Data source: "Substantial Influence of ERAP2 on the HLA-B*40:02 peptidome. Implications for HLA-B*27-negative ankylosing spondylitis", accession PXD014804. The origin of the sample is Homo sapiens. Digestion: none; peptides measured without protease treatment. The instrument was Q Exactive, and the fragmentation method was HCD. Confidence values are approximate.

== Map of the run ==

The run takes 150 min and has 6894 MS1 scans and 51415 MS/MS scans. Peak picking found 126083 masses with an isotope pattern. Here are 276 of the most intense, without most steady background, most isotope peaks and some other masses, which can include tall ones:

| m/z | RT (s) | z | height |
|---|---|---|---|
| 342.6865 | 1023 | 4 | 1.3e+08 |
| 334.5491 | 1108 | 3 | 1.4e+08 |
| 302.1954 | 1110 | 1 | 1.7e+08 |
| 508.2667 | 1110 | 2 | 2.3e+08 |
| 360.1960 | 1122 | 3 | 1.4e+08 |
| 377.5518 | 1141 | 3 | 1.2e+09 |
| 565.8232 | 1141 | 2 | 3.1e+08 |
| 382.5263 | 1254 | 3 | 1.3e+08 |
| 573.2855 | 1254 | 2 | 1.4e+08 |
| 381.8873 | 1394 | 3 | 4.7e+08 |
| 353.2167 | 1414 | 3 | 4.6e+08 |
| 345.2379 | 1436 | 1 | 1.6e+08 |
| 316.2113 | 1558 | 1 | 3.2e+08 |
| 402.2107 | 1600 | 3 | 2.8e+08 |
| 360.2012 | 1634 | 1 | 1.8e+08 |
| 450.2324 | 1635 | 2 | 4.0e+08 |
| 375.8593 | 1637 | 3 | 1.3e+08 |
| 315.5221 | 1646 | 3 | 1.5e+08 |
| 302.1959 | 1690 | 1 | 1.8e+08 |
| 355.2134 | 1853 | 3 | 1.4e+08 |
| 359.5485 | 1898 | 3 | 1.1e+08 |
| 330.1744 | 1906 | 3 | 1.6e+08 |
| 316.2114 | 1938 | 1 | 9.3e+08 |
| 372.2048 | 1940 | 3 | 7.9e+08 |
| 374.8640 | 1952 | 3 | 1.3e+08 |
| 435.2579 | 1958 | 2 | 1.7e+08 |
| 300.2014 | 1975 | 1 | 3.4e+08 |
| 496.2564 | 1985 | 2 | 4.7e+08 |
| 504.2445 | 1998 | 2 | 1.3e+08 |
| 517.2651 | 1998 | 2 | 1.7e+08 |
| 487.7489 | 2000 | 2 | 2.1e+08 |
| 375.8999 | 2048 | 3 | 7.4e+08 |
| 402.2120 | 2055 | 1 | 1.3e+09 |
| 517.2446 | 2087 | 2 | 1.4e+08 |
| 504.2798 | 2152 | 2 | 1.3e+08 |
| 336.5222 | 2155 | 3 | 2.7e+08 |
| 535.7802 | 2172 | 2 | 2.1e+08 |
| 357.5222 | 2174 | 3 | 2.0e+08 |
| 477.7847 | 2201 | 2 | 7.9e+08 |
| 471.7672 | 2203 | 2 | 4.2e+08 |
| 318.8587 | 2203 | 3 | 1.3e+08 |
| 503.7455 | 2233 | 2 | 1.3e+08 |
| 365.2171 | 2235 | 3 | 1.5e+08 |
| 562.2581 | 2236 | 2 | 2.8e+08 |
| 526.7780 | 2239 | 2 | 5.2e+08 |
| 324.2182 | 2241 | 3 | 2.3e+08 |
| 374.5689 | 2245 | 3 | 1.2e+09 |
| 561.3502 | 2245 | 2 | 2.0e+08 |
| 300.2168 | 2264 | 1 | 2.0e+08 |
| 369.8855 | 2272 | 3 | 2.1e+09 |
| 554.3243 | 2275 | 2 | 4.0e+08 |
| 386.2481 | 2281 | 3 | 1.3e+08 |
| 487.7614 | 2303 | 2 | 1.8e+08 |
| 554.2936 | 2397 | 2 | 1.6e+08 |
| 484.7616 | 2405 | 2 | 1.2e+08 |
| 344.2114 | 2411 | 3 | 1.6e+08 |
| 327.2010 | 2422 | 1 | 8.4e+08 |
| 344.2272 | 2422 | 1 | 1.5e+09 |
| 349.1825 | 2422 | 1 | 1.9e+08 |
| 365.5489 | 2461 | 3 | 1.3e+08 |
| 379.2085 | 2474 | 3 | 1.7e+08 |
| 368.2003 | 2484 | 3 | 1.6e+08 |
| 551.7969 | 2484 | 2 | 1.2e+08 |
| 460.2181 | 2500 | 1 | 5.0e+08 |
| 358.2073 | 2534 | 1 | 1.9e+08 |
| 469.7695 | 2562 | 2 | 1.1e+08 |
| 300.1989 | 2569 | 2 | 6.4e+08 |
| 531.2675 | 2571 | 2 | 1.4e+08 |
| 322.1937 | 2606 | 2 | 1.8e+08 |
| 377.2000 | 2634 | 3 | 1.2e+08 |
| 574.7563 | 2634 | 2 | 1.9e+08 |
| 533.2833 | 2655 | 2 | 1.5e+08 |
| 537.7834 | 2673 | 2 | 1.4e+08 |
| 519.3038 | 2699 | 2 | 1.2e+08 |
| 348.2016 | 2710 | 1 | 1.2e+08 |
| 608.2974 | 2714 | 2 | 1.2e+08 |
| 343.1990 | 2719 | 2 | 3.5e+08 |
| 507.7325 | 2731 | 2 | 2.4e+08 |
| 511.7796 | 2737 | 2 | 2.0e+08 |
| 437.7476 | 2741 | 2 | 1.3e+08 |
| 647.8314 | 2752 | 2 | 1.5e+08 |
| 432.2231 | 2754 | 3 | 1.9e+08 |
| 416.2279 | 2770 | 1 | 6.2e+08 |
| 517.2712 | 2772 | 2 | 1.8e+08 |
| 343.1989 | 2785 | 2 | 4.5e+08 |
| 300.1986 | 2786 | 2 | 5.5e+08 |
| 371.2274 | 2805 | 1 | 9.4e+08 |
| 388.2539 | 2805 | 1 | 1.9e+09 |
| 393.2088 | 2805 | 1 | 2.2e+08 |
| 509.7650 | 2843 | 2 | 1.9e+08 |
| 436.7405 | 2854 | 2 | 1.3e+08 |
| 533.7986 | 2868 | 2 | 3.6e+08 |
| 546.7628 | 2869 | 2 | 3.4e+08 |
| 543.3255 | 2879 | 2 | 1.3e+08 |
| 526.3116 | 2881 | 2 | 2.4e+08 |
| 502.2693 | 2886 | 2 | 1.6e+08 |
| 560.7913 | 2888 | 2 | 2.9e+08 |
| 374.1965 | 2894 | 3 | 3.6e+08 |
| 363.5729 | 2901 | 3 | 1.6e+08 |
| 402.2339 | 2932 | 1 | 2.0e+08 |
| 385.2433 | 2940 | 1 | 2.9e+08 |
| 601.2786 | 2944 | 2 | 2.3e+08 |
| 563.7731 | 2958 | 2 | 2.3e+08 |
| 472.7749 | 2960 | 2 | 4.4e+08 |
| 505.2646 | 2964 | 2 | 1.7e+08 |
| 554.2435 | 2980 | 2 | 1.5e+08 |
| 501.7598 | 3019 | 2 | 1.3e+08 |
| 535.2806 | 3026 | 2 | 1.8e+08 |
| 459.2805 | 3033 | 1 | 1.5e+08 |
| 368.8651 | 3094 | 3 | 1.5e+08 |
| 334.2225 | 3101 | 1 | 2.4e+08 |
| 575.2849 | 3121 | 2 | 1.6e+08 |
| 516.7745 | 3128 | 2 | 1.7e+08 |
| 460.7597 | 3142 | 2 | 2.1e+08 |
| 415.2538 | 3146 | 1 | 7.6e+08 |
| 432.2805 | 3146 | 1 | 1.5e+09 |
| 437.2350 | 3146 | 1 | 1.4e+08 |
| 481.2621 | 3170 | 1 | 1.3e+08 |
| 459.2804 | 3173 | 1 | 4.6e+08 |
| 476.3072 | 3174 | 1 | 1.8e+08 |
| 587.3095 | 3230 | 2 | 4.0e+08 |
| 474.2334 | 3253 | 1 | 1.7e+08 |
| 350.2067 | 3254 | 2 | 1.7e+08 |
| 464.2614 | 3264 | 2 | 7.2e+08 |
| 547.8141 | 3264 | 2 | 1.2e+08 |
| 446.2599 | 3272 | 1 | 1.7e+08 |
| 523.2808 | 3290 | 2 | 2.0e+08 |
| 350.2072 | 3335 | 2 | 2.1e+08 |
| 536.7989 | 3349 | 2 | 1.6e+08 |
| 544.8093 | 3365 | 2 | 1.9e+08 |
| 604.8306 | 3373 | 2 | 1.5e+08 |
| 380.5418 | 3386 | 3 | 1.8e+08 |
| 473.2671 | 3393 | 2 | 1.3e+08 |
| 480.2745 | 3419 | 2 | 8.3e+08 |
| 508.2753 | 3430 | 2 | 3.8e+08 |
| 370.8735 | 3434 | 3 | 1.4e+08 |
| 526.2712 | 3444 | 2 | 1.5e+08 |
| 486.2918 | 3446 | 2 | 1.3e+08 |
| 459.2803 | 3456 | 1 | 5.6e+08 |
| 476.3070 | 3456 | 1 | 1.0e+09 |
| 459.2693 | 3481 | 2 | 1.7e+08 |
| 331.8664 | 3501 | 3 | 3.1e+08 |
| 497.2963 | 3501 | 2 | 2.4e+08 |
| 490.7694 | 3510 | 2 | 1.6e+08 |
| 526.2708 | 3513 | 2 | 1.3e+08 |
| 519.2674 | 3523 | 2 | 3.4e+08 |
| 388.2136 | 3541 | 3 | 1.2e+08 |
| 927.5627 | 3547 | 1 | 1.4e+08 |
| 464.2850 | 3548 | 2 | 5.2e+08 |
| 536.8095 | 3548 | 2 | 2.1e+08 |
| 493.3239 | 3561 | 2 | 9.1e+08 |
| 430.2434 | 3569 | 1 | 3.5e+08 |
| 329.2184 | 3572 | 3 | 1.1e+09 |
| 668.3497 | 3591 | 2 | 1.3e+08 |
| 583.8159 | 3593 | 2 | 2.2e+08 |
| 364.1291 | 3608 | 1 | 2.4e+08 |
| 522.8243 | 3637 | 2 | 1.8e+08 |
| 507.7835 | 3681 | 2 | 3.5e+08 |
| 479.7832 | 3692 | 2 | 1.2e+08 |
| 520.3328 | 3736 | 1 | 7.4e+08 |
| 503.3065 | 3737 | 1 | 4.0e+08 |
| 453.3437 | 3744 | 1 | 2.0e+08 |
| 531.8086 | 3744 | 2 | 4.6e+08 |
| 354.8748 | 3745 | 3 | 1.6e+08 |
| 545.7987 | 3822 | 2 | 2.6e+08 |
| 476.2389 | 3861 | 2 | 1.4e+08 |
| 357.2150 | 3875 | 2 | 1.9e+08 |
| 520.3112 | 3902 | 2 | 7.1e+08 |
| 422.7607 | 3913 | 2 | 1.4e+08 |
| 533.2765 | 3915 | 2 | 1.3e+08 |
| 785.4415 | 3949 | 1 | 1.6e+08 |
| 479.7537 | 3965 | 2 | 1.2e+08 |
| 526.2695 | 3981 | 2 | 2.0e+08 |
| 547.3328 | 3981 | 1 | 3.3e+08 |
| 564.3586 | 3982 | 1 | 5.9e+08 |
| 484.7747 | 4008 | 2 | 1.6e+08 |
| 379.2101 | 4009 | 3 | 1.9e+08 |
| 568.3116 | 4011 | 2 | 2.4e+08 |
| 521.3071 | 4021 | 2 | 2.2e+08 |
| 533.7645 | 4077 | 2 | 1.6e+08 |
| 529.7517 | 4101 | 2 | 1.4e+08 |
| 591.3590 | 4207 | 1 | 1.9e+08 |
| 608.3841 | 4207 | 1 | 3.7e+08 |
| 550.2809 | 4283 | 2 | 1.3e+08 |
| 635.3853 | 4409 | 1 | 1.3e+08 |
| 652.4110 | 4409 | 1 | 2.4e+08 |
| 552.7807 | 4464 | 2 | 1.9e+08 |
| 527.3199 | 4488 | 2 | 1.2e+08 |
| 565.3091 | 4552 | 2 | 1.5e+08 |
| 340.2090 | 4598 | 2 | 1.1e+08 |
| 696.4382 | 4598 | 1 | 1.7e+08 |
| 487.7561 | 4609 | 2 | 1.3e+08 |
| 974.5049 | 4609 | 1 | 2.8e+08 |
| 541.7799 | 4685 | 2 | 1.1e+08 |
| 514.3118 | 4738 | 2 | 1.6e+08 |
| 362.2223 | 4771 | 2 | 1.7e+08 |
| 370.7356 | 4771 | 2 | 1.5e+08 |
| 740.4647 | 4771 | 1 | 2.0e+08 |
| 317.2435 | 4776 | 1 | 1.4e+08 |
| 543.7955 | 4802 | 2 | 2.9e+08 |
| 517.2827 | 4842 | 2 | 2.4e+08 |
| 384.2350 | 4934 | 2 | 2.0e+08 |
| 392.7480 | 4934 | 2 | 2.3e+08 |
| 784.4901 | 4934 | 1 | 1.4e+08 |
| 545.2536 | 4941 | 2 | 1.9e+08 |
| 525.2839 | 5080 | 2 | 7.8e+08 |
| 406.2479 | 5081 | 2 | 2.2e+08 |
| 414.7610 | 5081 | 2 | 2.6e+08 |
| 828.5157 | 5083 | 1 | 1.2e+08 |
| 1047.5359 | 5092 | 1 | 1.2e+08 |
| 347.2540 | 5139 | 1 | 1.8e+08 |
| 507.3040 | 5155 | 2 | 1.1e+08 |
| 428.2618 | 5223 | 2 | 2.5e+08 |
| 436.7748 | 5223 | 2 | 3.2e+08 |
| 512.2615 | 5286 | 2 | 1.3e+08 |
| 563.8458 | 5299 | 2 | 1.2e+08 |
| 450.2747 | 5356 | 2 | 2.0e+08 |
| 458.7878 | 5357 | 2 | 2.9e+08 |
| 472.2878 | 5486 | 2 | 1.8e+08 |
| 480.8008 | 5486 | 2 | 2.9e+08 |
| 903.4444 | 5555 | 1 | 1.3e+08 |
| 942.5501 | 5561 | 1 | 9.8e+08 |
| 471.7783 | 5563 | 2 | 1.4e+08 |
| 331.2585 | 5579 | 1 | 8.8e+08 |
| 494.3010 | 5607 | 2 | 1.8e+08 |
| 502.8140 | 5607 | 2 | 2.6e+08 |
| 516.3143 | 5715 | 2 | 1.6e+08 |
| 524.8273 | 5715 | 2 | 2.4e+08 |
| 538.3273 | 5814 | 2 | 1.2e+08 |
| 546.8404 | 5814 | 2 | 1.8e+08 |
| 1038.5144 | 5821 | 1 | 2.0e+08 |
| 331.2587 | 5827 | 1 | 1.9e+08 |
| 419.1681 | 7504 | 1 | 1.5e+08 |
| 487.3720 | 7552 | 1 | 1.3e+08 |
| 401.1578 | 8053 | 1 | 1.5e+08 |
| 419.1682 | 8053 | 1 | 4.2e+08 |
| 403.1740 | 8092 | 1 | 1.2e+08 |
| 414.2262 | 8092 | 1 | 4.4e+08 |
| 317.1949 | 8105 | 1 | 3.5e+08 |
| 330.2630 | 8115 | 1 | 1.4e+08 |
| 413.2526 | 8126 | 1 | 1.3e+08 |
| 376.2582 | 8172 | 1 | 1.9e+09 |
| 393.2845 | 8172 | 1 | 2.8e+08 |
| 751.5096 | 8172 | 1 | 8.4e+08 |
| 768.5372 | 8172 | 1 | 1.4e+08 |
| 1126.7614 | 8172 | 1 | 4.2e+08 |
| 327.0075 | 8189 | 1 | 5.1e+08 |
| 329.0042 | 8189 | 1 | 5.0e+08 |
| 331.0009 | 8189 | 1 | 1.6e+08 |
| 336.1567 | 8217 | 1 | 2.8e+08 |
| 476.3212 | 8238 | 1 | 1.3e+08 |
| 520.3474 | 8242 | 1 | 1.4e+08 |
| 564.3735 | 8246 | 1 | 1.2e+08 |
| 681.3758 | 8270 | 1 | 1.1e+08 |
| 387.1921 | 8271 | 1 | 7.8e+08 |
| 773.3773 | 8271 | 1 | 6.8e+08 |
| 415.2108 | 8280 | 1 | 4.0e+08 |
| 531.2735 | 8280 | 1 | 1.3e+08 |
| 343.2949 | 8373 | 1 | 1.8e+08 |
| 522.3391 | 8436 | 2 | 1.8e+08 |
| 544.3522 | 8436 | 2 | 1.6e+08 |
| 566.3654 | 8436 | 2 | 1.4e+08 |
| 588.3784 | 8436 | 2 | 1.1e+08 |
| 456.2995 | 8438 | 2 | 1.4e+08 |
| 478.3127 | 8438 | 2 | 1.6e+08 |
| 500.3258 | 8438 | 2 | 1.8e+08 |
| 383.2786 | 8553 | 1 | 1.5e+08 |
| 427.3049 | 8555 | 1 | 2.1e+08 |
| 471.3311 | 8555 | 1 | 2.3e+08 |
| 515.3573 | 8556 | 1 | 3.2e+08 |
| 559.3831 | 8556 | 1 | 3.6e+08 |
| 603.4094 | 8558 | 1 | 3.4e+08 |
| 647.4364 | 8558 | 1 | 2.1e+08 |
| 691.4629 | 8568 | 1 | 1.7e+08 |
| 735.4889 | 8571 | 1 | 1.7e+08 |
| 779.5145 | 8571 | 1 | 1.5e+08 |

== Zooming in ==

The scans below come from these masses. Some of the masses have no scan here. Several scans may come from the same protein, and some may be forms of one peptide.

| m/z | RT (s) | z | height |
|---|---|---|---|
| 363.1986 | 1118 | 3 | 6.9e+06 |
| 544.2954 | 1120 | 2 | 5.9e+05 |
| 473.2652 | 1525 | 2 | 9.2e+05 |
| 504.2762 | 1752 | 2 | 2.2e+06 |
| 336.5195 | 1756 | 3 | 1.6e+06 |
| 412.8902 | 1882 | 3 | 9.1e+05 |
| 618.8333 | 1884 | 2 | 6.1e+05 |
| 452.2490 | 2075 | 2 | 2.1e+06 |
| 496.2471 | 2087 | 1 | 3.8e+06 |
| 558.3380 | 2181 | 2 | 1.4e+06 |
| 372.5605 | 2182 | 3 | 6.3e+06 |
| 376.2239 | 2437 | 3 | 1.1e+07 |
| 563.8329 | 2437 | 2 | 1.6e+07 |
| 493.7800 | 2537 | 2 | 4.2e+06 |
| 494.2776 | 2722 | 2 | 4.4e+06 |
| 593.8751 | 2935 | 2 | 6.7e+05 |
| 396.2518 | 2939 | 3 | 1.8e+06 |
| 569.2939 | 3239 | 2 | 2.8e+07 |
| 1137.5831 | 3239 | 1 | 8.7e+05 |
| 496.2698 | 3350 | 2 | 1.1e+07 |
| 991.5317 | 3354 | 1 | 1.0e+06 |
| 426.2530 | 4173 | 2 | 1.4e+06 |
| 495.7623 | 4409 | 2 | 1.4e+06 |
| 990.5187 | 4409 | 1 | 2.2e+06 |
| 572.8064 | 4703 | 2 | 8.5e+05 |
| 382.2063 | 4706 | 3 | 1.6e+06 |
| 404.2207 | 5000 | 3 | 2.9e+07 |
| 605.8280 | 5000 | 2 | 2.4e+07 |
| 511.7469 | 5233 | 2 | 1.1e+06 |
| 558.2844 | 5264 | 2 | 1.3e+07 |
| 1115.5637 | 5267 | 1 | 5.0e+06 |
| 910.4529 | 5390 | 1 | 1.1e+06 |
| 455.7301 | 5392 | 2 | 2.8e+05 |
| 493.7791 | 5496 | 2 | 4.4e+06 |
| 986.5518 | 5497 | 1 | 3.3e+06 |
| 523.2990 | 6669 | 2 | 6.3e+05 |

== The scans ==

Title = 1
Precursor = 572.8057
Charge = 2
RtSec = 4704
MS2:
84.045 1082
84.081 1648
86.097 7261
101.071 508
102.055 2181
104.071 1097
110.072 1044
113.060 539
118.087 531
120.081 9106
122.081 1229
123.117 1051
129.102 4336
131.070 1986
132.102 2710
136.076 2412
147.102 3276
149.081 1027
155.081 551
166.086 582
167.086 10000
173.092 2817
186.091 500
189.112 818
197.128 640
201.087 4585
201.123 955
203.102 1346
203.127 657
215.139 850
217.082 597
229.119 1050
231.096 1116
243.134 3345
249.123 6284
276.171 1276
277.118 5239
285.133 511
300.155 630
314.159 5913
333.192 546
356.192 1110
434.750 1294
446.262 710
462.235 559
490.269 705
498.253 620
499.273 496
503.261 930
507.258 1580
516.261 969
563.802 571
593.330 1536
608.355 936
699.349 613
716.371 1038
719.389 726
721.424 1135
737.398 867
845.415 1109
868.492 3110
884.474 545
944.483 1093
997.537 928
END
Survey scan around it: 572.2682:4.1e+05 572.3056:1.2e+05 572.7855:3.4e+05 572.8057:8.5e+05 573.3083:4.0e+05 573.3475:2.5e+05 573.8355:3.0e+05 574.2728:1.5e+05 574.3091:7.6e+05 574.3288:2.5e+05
Possible sequences:
1. FEFKFGKEL | secure
From: E3 ubiquitin-protein ligase HECTD3 (HECTD3, Q5T447)
Marked peaks:
84.045	immonium E-H2O
84.081	immonium K-NH3
86.097	immonium L/I
102.055	immonium E
120.081	immonium F
132.102	y1
243.134	y2-H2O
249.123	a2
276.171	internal-FK
277.118	b2
333.192	internal-KFG
434.750	y7^2+
446.262	y4
462.235	internal-FGKE
490.269	y8-H2O^2+
498.253	b8-H2O^2+
499.273	y8^2+
507.258	b8^2+
563.802	prec-H2O^2+
593.330	y5
699.349	b5
721.424	y6
868.492	y7
884.474	b7
997.537	y8

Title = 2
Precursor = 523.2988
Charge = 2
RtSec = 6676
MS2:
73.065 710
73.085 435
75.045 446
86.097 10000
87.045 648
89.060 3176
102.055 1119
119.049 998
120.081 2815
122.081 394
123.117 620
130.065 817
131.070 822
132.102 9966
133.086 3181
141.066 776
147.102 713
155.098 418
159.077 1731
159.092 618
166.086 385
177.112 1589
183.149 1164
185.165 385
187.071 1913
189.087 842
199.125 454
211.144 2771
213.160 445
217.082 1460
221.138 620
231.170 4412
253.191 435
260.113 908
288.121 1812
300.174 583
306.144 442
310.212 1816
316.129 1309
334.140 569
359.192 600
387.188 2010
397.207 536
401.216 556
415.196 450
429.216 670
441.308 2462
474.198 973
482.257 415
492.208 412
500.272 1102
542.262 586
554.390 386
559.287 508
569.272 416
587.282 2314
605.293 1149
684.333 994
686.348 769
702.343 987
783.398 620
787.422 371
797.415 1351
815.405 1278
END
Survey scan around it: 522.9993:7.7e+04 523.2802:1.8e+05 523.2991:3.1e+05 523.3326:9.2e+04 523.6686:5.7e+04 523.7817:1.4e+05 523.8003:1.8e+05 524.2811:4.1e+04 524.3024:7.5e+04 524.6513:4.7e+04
Possible sequences:
1. GEFGTIPLVL | secure
From: CCR4-NOT transcription complex subunit 6 (CNOT6, Q9ULM6)
Marked peaks:
86.097	immonium L/I
102.055	immonium E
120.081	immonium F
132.102	y1
159.077	a2
183.149	internal-IP-CO
187.071	b2
211.144	internal-IP
213.160	y2-H2O
231.170	y2
306.144	a3
310.212	internal-PLV
316.129	b3-H2O
334.140	b3
441.308	y4
474.198	b5-H2O
492.208	b5
554.390	y5
587.282	b6-H2O
605.293	b6
684.333	b7-H2O
702.343	b7
797.415	b8-H2O

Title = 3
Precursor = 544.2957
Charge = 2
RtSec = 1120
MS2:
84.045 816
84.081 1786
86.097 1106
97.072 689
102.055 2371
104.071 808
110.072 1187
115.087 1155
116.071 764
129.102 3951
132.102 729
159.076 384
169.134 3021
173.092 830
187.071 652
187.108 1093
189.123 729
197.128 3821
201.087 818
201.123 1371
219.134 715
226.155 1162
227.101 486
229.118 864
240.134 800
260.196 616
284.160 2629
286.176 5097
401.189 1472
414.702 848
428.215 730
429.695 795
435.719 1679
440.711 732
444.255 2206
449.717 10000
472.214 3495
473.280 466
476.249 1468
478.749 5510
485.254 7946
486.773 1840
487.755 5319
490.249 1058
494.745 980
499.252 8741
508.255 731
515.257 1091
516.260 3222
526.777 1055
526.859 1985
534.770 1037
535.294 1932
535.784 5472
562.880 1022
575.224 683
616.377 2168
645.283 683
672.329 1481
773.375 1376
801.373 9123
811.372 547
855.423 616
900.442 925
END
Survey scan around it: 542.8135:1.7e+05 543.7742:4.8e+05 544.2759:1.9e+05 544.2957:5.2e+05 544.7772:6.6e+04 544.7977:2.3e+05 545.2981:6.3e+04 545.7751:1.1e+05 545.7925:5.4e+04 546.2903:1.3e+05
Possible sequences:
1. AERDAREKL | probable
From: Conserved oligomeric Golgi complex subunit 3 (COG3, Q96JB2)
Marked peaks:
84.045	immonium E-H2O
84.081	immonium K-NH3
86.097	immonium L/I
102.055	immonium E
132.102	y1
173.092	a2
201.087	b2
260.196	y2
414.702	b7^2+
444.255	y7^2+
472.214	b4
478.749	b8^2+
535.294	prec-H2O^2+
535.784	prec-NH3^2+
616.377	y5
811.372	b7-NH3

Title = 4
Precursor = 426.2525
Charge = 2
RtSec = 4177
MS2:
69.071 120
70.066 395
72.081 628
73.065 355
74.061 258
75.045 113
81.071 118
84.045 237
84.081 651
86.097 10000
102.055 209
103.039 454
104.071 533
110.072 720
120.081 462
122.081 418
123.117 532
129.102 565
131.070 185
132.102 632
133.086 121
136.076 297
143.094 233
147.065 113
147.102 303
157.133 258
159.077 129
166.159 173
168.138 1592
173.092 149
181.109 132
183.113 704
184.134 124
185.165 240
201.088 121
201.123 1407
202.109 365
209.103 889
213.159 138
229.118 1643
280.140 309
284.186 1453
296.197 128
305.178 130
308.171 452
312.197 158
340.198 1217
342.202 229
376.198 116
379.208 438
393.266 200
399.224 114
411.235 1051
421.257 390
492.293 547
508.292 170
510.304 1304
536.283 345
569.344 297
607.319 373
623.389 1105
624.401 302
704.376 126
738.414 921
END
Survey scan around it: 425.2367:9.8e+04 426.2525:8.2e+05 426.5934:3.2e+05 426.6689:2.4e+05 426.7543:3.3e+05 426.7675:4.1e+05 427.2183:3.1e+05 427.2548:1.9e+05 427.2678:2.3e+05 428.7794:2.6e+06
Possible sequences:
1. LDIVAHAL | secure
From: Rho GTPase-activating protein 31 (ARHGAP31, Q2M1Z3)
Marked peaks:
72.081	immonium V
86.097	immonium L/I
110.072	immonium H
132.102	y1
181.109	internal-AH-CO
185.165	internal-IV-CO
201.123	a2
209.103	internal-AH
213.159	internal-IV
229.118	b2
280.140	internal-AHA
308.171	internal-VAH
312.197	y6^2+
340.198	y3
342.202	b3
379.208	internal-VAHA
399.224	internal-DIVA
411.235	y4
421.257	internal-IVAH
510.304	y5
623.389	y6
738.414	y7

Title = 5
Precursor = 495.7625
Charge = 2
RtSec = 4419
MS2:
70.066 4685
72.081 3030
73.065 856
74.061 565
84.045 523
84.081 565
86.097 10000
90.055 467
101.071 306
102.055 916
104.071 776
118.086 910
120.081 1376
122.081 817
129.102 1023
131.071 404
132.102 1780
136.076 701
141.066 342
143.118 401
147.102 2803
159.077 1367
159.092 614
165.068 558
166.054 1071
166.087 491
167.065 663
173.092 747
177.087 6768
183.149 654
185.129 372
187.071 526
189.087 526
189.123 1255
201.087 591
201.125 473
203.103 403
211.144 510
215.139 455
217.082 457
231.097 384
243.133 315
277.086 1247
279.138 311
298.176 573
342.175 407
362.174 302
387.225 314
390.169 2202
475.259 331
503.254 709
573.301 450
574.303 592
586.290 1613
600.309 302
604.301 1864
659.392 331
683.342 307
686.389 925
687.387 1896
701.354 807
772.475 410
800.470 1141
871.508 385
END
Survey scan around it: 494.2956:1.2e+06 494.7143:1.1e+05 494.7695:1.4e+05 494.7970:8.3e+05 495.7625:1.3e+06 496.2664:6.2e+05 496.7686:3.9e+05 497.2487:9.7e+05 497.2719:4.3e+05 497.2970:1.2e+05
Possible sequences:
1. M(+15.99)ELITPISA | secure
From: THO complex subunit 5 (THOC5, Q13769)
Marked peaks:
70.066	immonium P
74.061	immonium T
84.045	immonium E-H2O
86.097	immonium L/I
90.055	y1
102.055	immonium E
159.077	y2-H2O
177.087	y2
183.149	internal-PI-CO
201.125	internal-IS
211.144	internal-PI
215.139	internal-IT
243.133	internal-EL
277.086	b2
298.176	internal-PIS
362.174	a3
387.225	y4
390.169	b3
475.259	a4
503.254	b4
586.290	b5-H2O
604.301	b5
683.342	b6-H2O
701.354	b6

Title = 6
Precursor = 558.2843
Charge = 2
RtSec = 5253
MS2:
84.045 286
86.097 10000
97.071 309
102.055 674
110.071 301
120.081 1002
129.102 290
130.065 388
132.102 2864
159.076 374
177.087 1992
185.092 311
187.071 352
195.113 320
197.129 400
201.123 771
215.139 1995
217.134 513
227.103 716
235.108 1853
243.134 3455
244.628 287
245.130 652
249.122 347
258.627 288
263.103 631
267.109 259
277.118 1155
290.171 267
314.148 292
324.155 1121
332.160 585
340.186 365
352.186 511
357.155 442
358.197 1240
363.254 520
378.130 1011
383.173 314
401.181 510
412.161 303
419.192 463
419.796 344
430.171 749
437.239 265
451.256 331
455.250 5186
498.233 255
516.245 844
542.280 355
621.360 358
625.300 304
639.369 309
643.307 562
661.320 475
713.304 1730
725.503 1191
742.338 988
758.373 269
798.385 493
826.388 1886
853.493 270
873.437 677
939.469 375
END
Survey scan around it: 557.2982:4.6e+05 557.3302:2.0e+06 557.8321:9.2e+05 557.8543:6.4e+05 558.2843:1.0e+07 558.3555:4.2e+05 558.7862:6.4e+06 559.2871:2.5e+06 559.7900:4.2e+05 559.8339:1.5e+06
Possible sequences:
1. IEPFSSPPEL | secure
From: Elongin-B (ELOB, Q15370)
Marked peaks:
84.045	immonium E-H2O
86.097	immonium L/I
102.055	immonium E
120.081	immonium F
132.102	y1
185.092	internal-SP
195.113	internal-PP
215.139	a2
217.134	internal-PF-CO
227.103	internal-EP
235.108	internal-FS
243.134	b2
245.130	internal-PF
314.148	internal-PFS-H2O
324.155	internal-PPE
332.160	internal-PFS
340.186	b3
358.197	y3
419.192	internal-PFSS
437.239	y4-H2O
455.250	y4
516.245	internal-PFSSP
542.280	y5
643.307	b6-H2O
661.320	b6
758.373	b7
873.437	y8

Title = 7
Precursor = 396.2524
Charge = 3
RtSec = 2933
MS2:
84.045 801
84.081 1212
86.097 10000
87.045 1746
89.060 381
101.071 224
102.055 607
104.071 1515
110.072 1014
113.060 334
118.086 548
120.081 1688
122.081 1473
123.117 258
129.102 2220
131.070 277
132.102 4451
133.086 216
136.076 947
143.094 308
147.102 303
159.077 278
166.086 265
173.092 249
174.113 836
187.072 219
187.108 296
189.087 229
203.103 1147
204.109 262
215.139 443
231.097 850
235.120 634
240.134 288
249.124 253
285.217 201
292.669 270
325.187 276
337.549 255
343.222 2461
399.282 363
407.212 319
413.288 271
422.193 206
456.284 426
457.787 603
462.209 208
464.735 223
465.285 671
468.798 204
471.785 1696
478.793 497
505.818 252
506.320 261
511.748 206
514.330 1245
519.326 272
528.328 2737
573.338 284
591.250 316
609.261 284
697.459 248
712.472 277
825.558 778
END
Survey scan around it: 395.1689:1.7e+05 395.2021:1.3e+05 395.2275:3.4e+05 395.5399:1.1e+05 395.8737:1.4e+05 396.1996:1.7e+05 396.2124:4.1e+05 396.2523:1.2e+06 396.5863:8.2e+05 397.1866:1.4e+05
Possible sequences:
1. TEKKLKDVLL | probable
From: Myosin-9 (MYH9, P35579)
Marked peaks:
84.045	immonium E-H2O
84.081	immonium K-NH3
86.097	immonium L/I
102.055	immonium E
132.102	y1
203.103	a2
231.097	b2
456.284	internal-LKDV
471.785	b8^2+
519.326	b9-H2O^2+
528.328	b9^2+

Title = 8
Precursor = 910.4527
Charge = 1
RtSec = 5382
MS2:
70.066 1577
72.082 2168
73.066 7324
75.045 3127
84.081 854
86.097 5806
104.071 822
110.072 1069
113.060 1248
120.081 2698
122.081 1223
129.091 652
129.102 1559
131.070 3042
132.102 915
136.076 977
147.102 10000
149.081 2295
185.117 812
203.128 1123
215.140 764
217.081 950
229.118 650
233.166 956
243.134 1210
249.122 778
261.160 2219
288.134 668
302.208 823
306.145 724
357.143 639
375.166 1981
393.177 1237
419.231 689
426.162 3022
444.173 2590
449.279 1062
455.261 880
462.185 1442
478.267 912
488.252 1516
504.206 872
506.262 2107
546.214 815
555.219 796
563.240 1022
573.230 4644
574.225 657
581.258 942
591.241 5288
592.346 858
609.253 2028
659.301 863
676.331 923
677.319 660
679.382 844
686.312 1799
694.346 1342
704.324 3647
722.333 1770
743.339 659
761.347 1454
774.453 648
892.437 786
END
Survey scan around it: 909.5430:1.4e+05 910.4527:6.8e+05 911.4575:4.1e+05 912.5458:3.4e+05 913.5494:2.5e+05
Possible sequences:
1. SESGTFLGL | secure
From: Guanine nucleotide-exchange factor SEC12 (PREB, Q9HCU5)
Marked peaks:
86.097	immonium L/I
120.081	immonium F
132.102	y1
217.081	b2
288.134	internal-GTF-H2O
302.208	y3
306.145	internal-GTF
393.177	internal-SGTF
419.231	internal-GTFL
444.173	b5-H2O
449.279	y4
462.185	b5
581.258	a6
591.241	b6-H2O
609.253	b6
694.346	a7
704.324	b7-H2O
722.333	b7
761.347	b8-H2O
892.437	prec-H2O

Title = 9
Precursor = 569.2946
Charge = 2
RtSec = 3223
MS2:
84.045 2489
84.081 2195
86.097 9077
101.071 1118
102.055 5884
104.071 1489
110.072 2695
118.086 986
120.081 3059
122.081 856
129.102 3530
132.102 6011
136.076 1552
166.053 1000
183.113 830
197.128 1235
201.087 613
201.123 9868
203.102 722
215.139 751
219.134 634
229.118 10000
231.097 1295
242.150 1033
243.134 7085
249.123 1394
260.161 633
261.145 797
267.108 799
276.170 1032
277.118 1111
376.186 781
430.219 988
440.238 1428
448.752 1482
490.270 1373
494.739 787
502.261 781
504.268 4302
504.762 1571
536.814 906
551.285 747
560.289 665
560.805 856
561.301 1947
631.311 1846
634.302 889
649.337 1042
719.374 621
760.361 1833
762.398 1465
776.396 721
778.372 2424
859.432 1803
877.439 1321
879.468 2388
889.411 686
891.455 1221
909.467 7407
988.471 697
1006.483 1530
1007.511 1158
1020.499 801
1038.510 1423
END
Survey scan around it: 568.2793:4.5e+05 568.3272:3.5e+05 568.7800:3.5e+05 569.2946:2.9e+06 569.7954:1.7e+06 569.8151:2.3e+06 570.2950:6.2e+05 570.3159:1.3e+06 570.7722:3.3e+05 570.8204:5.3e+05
Possible sequences:
1. VEFKSGAGTEL | secure
From: Tyrosine-protein phosphatase non-receptor type substrate 1 (SIRPA, P78324) (or a close relative)
Marked peaks:
84.045	immonium E-H2O
84.081	immonium K-NH3
86.097	immonium L/I
102.055	immonium E
120.081	immonium F
132.102	y1
201.123	a2
203.102	internal-TE-CO
229.118	b2
231.097	internal-TE
243.134	y2-H2O
249.123	internal-EF-CO
261.145	y2
276.170	internal-FK
277.118	internal-EF
376.186	b3
430.219	b9-H2O^2+
494.739	b10-H2O^2+
560.289	prec-H2O^2+
631.311	b6-NH3
634.302	y7
719.374	b7
762.398	y8
776.396	b8
859.432	b9-H2O
877.439	b9
891.455	y9-H2O
909.467	y9
988.471	b10-H2O
1006.483	b10
1020.499	y10-H2O
1038.510	y10

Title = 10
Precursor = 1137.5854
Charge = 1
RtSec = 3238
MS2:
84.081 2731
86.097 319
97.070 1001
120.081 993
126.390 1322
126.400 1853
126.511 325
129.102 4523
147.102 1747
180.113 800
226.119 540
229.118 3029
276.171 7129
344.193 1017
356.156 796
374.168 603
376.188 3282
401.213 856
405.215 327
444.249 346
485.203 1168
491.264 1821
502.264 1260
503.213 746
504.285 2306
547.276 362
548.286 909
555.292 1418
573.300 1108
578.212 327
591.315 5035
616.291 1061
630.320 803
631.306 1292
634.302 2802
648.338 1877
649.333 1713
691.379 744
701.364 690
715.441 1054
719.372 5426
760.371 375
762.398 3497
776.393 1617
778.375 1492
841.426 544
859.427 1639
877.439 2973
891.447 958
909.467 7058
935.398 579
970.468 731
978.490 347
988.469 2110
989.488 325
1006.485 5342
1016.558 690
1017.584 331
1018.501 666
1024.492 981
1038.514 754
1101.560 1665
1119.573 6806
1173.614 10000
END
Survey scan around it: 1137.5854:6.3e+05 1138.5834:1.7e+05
The same neutral mass as scan 9, at another charge and at about the same time. Shared peaks include that scan's b7, b8, b9, b10, y7, y8, y9 and y10.
Possible sequences:
1. VEFKSGAGTEL | probable
From: Tyrosine-protein phosphatase non-receptor type substrate 1 (SIRPA, P78324) (or a close relative)
Marked peaks:
84.081	immonium K-NH3
86.097	immonium L/I
120.081	immonium F
229.118	b2
276.171	internal-FK
344.193	internal-KSGA
376.188	b3
405.215	internal-EFK
504.285	b4
547.276	y6
573.300	b5-H2O
591.315	b5
616.291	y7-H2O
630.320	b6-H2O
631.306	b6-NH3
634.302	y7
648.338	b6
691.379	a7
701.364	b7-H2O
719.372	b7
762.398	y8
776.393	b8
859.427	b9-H2O
877.439	b9
891.447	y9-H2O
909.467	y9
978.490	a10
988.469	b10-H2O
1006.485	b10
1038.514	y10
1119.573	prec-H2O

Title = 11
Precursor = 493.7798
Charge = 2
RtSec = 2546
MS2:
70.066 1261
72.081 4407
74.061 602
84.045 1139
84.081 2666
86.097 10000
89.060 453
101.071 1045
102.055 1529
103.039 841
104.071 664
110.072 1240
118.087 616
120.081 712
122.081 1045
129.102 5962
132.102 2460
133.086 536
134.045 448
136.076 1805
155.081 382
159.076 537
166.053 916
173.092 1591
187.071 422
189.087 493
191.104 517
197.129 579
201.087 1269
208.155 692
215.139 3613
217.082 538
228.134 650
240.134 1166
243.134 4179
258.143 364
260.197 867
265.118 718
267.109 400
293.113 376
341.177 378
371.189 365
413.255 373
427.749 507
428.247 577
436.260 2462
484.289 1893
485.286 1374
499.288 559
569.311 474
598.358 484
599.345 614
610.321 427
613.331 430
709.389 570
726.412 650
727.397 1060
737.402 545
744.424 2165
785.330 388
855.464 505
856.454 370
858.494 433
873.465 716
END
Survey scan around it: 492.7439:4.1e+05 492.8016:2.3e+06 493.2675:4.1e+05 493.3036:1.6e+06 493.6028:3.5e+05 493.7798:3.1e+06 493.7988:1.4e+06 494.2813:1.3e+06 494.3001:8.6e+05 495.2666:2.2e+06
Possible sequences:
1. LEKQVQEL | secure
From: Golgin subfamily B member 1 (GOLGB1, Q14789)
Marked peaks:
72.081	immonium V
84.045	immonium E-H2O
84.081	immonium K-NH3
86.097	immonium L/I
101.071	immonium Q
102.055	immonium E
132.102	y1
215.139	a2
228.134	internal-QV
240.134	internal-EK-H2O
243.134	b2
258.143	internal-EK
371.189	y3-H2O
484.289	internal-KQVQ
499.288	b4
598.358	b5
709.389	b6-NH3
726.412	b6
727.397	y6-NH3
744.424	y6
855.464	b7
873.465	y7

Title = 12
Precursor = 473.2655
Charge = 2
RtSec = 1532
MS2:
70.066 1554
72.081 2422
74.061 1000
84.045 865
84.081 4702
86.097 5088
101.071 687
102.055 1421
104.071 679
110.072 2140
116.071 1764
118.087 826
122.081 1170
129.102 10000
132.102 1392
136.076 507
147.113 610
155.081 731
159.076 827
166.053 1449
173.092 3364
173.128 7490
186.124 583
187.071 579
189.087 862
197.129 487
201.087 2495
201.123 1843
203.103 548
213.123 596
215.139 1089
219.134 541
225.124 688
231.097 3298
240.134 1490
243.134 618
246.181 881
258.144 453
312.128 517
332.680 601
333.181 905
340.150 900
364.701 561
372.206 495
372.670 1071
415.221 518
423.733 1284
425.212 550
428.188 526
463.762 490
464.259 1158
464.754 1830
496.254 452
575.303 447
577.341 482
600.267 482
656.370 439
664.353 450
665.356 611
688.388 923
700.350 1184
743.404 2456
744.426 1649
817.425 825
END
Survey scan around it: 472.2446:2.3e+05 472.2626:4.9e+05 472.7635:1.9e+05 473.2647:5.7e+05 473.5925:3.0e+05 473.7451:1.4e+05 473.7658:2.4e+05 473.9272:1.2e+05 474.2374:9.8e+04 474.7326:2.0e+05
Possible sequences:
1. KEIEAEKV | secure
From: Golgin subfamily B member 1 (GOLGB1, Q14789)
Marked peaks:
72.081	immonium V
84.045	immonium E-H2O
84.081	immonium K-NH3
86.097	immonium L/I
102.055	immonium E
118.087	y1
240.134	b2-H2O
246.181	y2
258.144	b2
464.259	prec-H2O^2+
464.754	prec-NH3^2+
575.303	y5
688.388	y6
700.350	b6
817.425	y7

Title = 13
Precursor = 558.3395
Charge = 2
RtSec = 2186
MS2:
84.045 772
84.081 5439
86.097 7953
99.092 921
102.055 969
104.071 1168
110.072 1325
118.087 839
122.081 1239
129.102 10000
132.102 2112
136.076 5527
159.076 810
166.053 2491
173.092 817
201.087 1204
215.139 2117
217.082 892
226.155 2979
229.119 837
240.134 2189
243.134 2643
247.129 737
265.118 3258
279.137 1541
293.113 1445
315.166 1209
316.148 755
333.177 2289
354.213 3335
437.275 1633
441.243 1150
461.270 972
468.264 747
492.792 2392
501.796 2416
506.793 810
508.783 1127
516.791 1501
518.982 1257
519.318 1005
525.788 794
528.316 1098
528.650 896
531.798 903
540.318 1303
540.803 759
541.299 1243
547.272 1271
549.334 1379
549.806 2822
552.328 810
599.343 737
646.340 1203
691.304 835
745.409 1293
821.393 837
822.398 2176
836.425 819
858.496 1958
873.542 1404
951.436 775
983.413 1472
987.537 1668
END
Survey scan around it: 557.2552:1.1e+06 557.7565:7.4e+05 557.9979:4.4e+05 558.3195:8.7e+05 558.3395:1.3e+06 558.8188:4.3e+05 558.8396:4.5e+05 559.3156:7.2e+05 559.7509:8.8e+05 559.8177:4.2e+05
Possible sequences:
1. IEDKLKKEL | probable
From: Golgin subfamily B member 1 (GOLGB1, Q14789)
Marked peaks:
84.045	immonium E-H2O
84.081	immonium K-NH3
86.097	immonium L/I
102.055	immonium E
132.102	y1
215.139	a2
243.134	b2
437.275	y7^2+
492.792	b8^2+
501.796	y8^2+
549.334	prec-H2O^2+
599.343	b5
873.542	y7

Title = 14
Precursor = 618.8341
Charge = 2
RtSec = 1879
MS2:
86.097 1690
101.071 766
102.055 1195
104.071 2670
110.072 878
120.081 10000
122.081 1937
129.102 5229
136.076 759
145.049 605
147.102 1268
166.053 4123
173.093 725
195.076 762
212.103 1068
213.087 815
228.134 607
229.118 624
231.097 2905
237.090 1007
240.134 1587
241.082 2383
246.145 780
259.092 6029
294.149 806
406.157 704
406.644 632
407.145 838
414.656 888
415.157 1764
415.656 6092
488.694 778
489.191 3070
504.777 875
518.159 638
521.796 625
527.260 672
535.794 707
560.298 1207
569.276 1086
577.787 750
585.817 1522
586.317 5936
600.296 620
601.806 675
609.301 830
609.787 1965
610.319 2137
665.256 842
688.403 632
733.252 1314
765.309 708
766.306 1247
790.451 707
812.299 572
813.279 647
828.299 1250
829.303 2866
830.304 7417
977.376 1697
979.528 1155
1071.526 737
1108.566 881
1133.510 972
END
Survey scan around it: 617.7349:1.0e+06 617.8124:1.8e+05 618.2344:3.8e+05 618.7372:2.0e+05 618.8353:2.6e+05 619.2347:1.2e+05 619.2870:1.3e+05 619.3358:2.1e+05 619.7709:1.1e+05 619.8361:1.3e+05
Possible sequences:
1. KEYQKISNQV | probable
From: Nuclear pore complex protein Nup155 (NUP155, O75694)
Marked peaks:
86.097	immonium L/I
101.071	immonium Q
102.055	immonium E
136.076	immonium Y
228.134	y2-H2O
229.118	y2-NH3
240.134	b2-H2O
246.145	y2
560.298	y5
610.319	prec-NH3^2+
688.403	y6
790.451	b6
979.528	y8
1108.566	y9

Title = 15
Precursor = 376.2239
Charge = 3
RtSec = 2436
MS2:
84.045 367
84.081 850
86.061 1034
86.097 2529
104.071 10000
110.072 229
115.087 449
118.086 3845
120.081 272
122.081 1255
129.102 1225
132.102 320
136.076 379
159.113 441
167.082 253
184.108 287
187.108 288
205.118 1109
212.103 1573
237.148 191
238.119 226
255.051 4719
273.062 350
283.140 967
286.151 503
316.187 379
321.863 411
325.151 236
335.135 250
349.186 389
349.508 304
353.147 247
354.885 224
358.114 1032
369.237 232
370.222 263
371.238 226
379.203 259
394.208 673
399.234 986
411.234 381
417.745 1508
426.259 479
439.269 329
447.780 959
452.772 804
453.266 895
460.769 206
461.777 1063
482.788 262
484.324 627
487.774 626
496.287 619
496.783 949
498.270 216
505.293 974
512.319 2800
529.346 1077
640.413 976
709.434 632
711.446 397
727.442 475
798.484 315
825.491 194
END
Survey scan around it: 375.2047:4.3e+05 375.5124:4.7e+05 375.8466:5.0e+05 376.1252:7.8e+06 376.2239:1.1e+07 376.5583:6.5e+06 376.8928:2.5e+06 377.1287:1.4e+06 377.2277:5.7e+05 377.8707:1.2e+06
Possible sequences:
1. RELLKPNASV | secure
From: 26S proteasome regulatory subunit 6B (PSMC4, P43686)
Marked peaks:
84.045	immonium E-H2O
84.081	immonium K-NH3
86.097	immonium L/I
118.086	y1
187.108	y2-H2O
205.118	y2
283.140	internal-PNA
286.151	b2
369.237	b6^2+
370.222	prec-H2O^3+
371.238	a3
399.234	b3
411.234	internal-KPNA
417.745	b7-NH3^2+
426.259	b7^2+
452.772	b8-H2O^2+
453.266	b8-NH3^2+
461.777	b8^2+
484.324	a4
496.287	b9-H2O^2+
496.783	b9-NH3^2+
505.293	b9^2+
512.319	b4
640.413	b5

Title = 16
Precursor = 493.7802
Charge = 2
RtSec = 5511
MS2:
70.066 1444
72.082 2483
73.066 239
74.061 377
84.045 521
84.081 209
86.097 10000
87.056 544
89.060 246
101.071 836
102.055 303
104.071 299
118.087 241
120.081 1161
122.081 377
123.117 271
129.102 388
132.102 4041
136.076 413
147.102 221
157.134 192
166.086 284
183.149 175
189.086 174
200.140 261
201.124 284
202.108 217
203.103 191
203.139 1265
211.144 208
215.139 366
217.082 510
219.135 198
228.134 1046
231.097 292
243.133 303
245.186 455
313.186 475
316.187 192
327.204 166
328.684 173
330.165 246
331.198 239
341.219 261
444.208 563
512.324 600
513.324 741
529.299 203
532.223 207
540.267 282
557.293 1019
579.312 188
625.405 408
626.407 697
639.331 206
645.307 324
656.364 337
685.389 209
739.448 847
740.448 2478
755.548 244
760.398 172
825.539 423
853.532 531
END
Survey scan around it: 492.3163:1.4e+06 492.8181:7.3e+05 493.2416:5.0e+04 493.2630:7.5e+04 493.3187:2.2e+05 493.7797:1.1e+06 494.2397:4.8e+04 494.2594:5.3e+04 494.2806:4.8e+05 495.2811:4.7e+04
Possible sequences:
1. TDLNLVQAL | secure
From: Cytohesin-1 (CYTH1, Q15438) (or a close relative)
Marked peaks:
72.082	immonium V
74.061	a1
84.045	immonium Q-NH3
86.097	immonium L/I
87.056	immonium N
101.071	immonium Q
132.102	y1
189.086	a2
200.140	internal-LN-CO
203.139	y2
217.082	b2
228.134	internal-LN
313.186	y3-H2O
327.204	internal-NLV
330.165	b3
331.198	y3
341.219	internal-LNL
444.208	b4
529.299	a5
540.267	b5-NH3
557.293	b5
639.331	b6-NH3
656.364	b6

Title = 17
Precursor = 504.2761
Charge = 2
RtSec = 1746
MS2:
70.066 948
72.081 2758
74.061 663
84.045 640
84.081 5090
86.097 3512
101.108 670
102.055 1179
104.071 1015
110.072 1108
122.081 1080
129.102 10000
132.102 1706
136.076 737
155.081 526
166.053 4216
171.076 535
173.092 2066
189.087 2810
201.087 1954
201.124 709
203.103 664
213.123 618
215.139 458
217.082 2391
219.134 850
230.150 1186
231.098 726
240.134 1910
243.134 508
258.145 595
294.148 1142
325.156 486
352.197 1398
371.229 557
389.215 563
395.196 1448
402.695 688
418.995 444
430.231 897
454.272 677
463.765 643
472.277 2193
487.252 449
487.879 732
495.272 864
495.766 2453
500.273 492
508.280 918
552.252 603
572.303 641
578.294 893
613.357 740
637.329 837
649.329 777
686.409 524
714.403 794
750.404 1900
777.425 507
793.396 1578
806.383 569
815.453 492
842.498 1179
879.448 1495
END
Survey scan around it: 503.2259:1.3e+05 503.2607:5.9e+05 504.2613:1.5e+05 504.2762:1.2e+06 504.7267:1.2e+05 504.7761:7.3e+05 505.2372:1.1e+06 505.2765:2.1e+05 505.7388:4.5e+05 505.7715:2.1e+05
Possible sequences:
1. KELEITKM(+15.99) | secure
From: Golgin subfamily B member 1 (GOLGB1, Q14789)
Marked peaks:
74.061	immonium T
84.045	immonium E-H2O
84.081	immonium K-NH3
86.097	immonium L/I
101.108	a1
102.055	immonium E
166.053	y1
230.150	a2
240.134	b2-H2O
258.145	b2
294.148	y2
371.229	b3
395.196	y3
472.277	a4
495.272	prec-H2O^2+
495.766	prec-NH3^2+
500.273	b4
508.280	y4
613.357	b5
686.409	a6
714.403	b6
750.404	y6
815.453	y7-CH4SO
842.498	b7
879.448	y7

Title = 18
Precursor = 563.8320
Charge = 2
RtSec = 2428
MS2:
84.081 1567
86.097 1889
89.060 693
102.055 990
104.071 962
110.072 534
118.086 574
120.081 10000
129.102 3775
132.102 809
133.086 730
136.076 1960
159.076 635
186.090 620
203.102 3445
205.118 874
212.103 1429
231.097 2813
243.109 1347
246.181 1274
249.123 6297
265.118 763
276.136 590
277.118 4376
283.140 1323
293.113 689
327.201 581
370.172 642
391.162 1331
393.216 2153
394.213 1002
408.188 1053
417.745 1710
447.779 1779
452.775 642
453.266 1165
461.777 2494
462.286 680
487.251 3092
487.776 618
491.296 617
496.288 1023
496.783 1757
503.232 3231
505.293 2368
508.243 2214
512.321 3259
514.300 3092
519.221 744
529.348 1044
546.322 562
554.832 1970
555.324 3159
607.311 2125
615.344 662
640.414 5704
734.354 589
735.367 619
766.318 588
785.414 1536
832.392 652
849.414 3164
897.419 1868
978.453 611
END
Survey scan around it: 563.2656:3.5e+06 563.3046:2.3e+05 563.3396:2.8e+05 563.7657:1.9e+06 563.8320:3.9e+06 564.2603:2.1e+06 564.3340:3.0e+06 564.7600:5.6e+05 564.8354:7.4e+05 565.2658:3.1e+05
The same neutral mass as scan 15, at another charge and at about the same time. Shared peaks include that scan's b4, b5, b8^2+, b9^2+, y1 and y2.
Possible sequences:
1. RELLKPNASV | probable
From: 26S proteasome regulatory subunit 6B (PSMC4, P43686)
Marked peaks:
84.081	immonium K-NH3
86.097	immonium L/I
102.055	immonium E
118.086	y1
205.118	y2
283.140	internal-PNA
370.172	internal-PNAS
417.745	b7-NH3^2+
452.775	b8-H2O^2+
453.266	b8-NH3^2+
461.777	b8^2+
487.251	y5
496.288	b9-H2O^2+
496.783	b9-NH3^2+
505.293	b9^2+
512.321	b4
554.832	prec-H2O^2+
555.324	prec-NH3^2+
615.344	y6
640.414	b5

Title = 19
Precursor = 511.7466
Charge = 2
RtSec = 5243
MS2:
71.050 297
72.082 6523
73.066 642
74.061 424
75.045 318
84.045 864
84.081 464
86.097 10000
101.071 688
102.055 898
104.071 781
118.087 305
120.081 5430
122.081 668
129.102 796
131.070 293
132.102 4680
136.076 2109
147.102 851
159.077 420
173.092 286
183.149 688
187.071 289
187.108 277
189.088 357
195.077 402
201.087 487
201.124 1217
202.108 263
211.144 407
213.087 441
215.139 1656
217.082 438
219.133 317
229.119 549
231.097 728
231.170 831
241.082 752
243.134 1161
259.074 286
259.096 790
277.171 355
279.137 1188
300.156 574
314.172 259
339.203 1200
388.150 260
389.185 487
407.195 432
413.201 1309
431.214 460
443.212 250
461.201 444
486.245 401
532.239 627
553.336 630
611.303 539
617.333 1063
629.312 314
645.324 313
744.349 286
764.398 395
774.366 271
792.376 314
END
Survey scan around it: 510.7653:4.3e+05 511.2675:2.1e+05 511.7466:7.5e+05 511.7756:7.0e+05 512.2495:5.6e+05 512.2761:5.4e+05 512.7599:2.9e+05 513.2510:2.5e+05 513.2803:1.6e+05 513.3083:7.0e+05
Possible sequences:
1. EEFPIQM(+15.99)L | secure
From: FAD-dependent oxidoreductase domain-containing protein 2 (FOXRED2, Q8IWF2)
Marked peaks:
84.045	immonium E-H2O
86.097	immonium L/I
101.071	immonium Q
102.055	a1
120.081	immonium F
132.102	y1
183.149	internal-PI-CO
211.144	internal-PI
215.139	y2-CH4SO
231.097	a2
241.082	b2-H2O
259.096	b2
279.137	y2
339.203	internal-PIQ
388.150	b3-H2O
389.185	y3-H2O
407.195	y3
553.336	y5-CH4SO
617.333	y5
764.398	y6

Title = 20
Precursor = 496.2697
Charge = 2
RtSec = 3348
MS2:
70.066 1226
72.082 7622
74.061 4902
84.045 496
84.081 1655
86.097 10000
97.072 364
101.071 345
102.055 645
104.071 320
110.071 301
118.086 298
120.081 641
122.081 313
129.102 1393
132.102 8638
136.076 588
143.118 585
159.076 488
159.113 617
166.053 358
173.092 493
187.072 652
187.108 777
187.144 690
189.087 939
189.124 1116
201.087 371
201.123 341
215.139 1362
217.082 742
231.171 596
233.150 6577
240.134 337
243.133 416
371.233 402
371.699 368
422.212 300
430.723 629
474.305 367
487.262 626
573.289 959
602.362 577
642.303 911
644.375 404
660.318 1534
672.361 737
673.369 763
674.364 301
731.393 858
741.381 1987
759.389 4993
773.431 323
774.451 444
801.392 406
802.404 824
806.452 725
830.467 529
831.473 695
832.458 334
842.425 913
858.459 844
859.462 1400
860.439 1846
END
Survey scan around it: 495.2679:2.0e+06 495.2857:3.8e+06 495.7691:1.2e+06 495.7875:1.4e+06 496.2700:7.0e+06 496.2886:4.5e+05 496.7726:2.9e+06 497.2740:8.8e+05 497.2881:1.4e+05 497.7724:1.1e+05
Possible sequences:
1. KELSDSVTL | secure
From: Nuclear pore complex protein Nup155 (NUP155, O75694)
Marked peaks:
72.082	immonium V
74.061	immonium T
84.045	immonium E-H2O
84.081	immonium K-NH3
86.097	immonium L/I
102.055	immonium E
132.102	y1
159.113	internal-SV-CO
187.108	internal-SV
201.123	internal-LS
215.139	y2-H2O
233.150	y2
240.134	b2-H2O
243.133	internal-EL
371.233	b3
422.212	b8-NH3^2+
430.723	b8^2+
487.262	prec-H2O^2+
573.289	b5
660.318	b6
731.393	a7
741.381	b7-H2O
759.389	b7
842.425	b8-H2O
860.439	b8

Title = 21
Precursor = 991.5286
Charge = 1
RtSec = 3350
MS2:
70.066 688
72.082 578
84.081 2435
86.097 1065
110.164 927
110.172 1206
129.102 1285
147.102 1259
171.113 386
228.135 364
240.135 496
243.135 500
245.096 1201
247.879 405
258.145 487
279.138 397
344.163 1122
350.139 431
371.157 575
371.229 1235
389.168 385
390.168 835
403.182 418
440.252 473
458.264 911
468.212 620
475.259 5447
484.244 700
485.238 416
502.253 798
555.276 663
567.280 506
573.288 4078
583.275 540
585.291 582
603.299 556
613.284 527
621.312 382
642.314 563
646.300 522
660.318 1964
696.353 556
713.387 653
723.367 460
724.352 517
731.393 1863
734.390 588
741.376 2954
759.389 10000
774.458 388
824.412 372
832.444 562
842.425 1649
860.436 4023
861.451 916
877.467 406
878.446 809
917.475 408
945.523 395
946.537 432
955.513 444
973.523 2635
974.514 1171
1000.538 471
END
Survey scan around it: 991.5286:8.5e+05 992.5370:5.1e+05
The same neutral mass as scan 20, in a different charge state and at about the same time. The peaks in common include that scan's b3, b5, b6, b7 and b8.
Possible sequences:
1. KELSDSVTL | secure
From: Nuclear pore complex protein Nup155 (NUP155, O75694)
Marked peaks:
72.082	immonium V
84.081	immonium K-NH3
86.097	immonium L/I
243.135	internal-EL
258.145	b2
371.229	b3
389.168	internal-SDSV
403.182	internal-LSDS
440.252	b4-H2O
458.264	b4
555.276	b5-H2O
573.288	b5
603.299	y6-H2O
621.312	y6
642.314	b6-H2O
660.318	b6
731.393	a7
734.390	y7
741.376	b7-H2O
759.389	b7
832.444	a8
842.425	b8-H2O
860.436	b8
973.523	prec-H2O

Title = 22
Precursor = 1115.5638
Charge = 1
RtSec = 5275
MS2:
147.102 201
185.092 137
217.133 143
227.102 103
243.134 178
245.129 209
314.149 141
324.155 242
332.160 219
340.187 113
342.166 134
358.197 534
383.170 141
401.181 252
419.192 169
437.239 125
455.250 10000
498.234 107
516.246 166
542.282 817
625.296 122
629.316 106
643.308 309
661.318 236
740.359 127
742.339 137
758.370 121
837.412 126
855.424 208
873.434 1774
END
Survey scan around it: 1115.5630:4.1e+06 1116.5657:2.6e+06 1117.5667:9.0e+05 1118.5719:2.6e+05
The same neutral mass as scan 6, in a different charge state and at about the same time. Recurring here: scan 6's b2, b3, b6, b7, y3, y4, y5 and y8.
Possible sequences:
1. IEPFSSPPEL | secure
From: Elongin-B (ELOB, Q15370)
Marked peaks:
185.092	internal-SP
217.133	internal-PF-CO
227.102	internal-EP
243.134	b2
245.129	internal-PF
314.149	internal-PFS-H2O
324.155	internal-PPE
332.160	internal-PFS
340.187	b3
358.197	y3
419.192	internal-PFSS
437.239	y4-H2O
455.250	y4
516.246	internal-PFSSP
542.282	y5
629.316	y6
643.308	b6-H2O
661.318	b6
740.359	b7-H2O
758.370	b7
837.412	b8-H2O
855.424	b8
873.434	y8

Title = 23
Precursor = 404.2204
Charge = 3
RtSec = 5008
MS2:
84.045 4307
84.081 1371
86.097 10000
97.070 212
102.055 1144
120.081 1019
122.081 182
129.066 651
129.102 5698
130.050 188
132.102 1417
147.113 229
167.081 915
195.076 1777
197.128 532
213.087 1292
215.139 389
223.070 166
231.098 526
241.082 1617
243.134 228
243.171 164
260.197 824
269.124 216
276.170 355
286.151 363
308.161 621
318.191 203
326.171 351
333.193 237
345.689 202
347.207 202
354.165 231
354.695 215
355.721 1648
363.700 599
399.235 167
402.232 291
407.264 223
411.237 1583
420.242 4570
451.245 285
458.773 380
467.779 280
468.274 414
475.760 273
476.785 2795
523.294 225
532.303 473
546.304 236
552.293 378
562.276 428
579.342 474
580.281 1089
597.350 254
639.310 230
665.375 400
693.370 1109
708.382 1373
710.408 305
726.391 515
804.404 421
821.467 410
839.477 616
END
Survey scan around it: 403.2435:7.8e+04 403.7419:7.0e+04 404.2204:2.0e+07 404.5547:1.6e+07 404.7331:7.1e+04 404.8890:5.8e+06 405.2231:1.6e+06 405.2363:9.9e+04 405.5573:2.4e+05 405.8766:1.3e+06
Possible sequences:
1. EEIERFFKL | secure
From: Nuclear pore complex protein Nup155 (NUP155, O75694)
Marked peaks:
84.045	immonium E-H2O
84.081	immonium K-NH3
86.097	immonium L/I
102.055	a1
120.081	immonium F
132.102	y1
215.139	internal-EI-CO
231.098	a2
241.082	b2-H2O
243.134	internal-EI
243.171	y2-NH3
260.197	y2
276.170	internal-FK
286.151	internal-ER
318.191	y7^3+
347.207	y5-NH3^2+
354.165	b3-H2O
355.721	y5^2+
399.235	internal-IER
407.264	y3
411.237	y6-H2O^2+
420.242	y6^2+
451.245	internal-RFF
467.779	y7-H2O^2+
468.274	y7-NH3^2+
476.785	y7^2+
532.303	y8-H2O^2+
546.304	internal-IERF
579.342	internal-RFFK
639.310	b5-H2O
821.467	y6-H2O
839.477	y6

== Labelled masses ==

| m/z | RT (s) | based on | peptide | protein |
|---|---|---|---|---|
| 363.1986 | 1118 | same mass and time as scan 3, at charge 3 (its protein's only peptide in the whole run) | AERDAREKL | COG3 (rests on one peptide) |
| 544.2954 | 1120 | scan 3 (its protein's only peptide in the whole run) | AERDAREKL | COG3 (rests on one peptide) |
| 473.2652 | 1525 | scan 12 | KEIEAEKV | GOLGB1 |
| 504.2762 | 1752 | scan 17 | KELEITKM(+15.99) | GOLGB1 |
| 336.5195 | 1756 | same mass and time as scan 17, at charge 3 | KELEITKM(+15.99) | GOLGB1 |
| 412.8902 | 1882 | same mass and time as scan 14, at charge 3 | KEYQKISNQV | NUP155 |
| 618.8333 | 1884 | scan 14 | KEYQKISNQV | NUP155 |
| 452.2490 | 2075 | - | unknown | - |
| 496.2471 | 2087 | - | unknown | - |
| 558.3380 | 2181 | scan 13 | IEDKLKKEL | GOLGB1 |
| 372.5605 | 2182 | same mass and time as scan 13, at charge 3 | IEDKLKKEL | GOLGB1 |
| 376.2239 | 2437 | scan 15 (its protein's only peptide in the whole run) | RELLKPNASV | PSMC4 (rests on one peptide) |
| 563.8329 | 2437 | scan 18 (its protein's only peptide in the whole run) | RELLKPNASV | PSMC4 (rests on one peptide) |
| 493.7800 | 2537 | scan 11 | LEKQVQEL | GOLGB1 |
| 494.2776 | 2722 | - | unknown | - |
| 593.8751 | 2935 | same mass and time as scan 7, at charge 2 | TEKKLKDVLL | MYH9 |
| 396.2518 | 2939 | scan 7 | TEKKLKDVLL | MYH9 |
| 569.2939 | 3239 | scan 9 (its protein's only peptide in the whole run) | VEFKSGAGTEL | SIRPA (or a close relative) (rests on one peptide) |
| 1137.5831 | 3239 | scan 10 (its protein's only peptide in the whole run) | VEFKSGAGTEL | SIRPA (or a close relative) (rests on one peptide) |
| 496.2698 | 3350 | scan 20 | KELSDSVTL | NUP155 |
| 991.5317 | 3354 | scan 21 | KELSDSVTL | NUP155 |
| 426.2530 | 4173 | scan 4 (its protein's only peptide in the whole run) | LDIVAHAL | ARHGAP31 (rests on one peptide) |
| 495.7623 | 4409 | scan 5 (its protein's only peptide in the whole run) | M(+15.99)ELITPISA | THOC5 (rests on one peptide) |
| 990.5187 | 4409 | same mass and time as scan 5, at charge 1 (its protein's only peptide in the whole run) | M(+15.99)ELITPISA | THOC5 (rests on one peptide) |
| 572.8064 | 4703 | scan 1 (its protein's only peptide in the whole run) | FEFKFGKEL | HECTD3 (rests on one peptide) |
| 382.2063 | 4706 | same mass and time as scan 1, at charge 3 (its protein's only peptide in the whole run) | FEFKFGKEL | HECTD3 (rests on one peptide) |
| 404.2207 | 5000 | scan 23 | EEIERFFKL | NUP155 |
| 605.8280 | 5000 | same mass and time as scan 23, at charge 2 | EEIERFFKL | NUP155 |
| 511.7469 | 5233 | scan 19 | EEFPIQM(+15.99)L | FOXRED2 |
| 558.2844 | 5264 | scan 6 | IEPFSSPPEL | ELOB |
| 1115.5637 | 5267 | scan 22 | IEPFSSPPEL | ELOB |
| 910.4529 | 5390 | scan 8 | SESGTFLGL | PREB |
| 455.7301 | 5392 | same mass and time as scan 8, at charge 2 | SESGTFLGL | PREB |
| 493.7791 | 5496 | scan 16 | TDLNLVQAL | CYTH1 (or a close relative) |
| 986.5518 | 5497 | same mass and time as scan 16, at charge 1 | TDLNLVQAL | CYTH1 (or a close relative) |
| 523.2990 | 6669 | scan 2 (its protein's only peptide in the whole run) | GEFGTIPLVL | CNOT6 (rests on one peptide) |

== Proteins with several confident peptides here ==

- Scans 11, 12, 13 and 17: 4 peptides of Golgin subfamily B member 1 (GOLGB1, Q14789). These scans cover residues 871-878, 1312-1319, 2676-2684 and 3093-3100 of its 3259 residues.
- Scans 14, 20, 21 and 23: 3 peptides of Nuclear pore complex protein Nup155 (NUP155, O75694). These scans cover residues 533-541, 902-911 and 1227-1235 of its 1391 residues.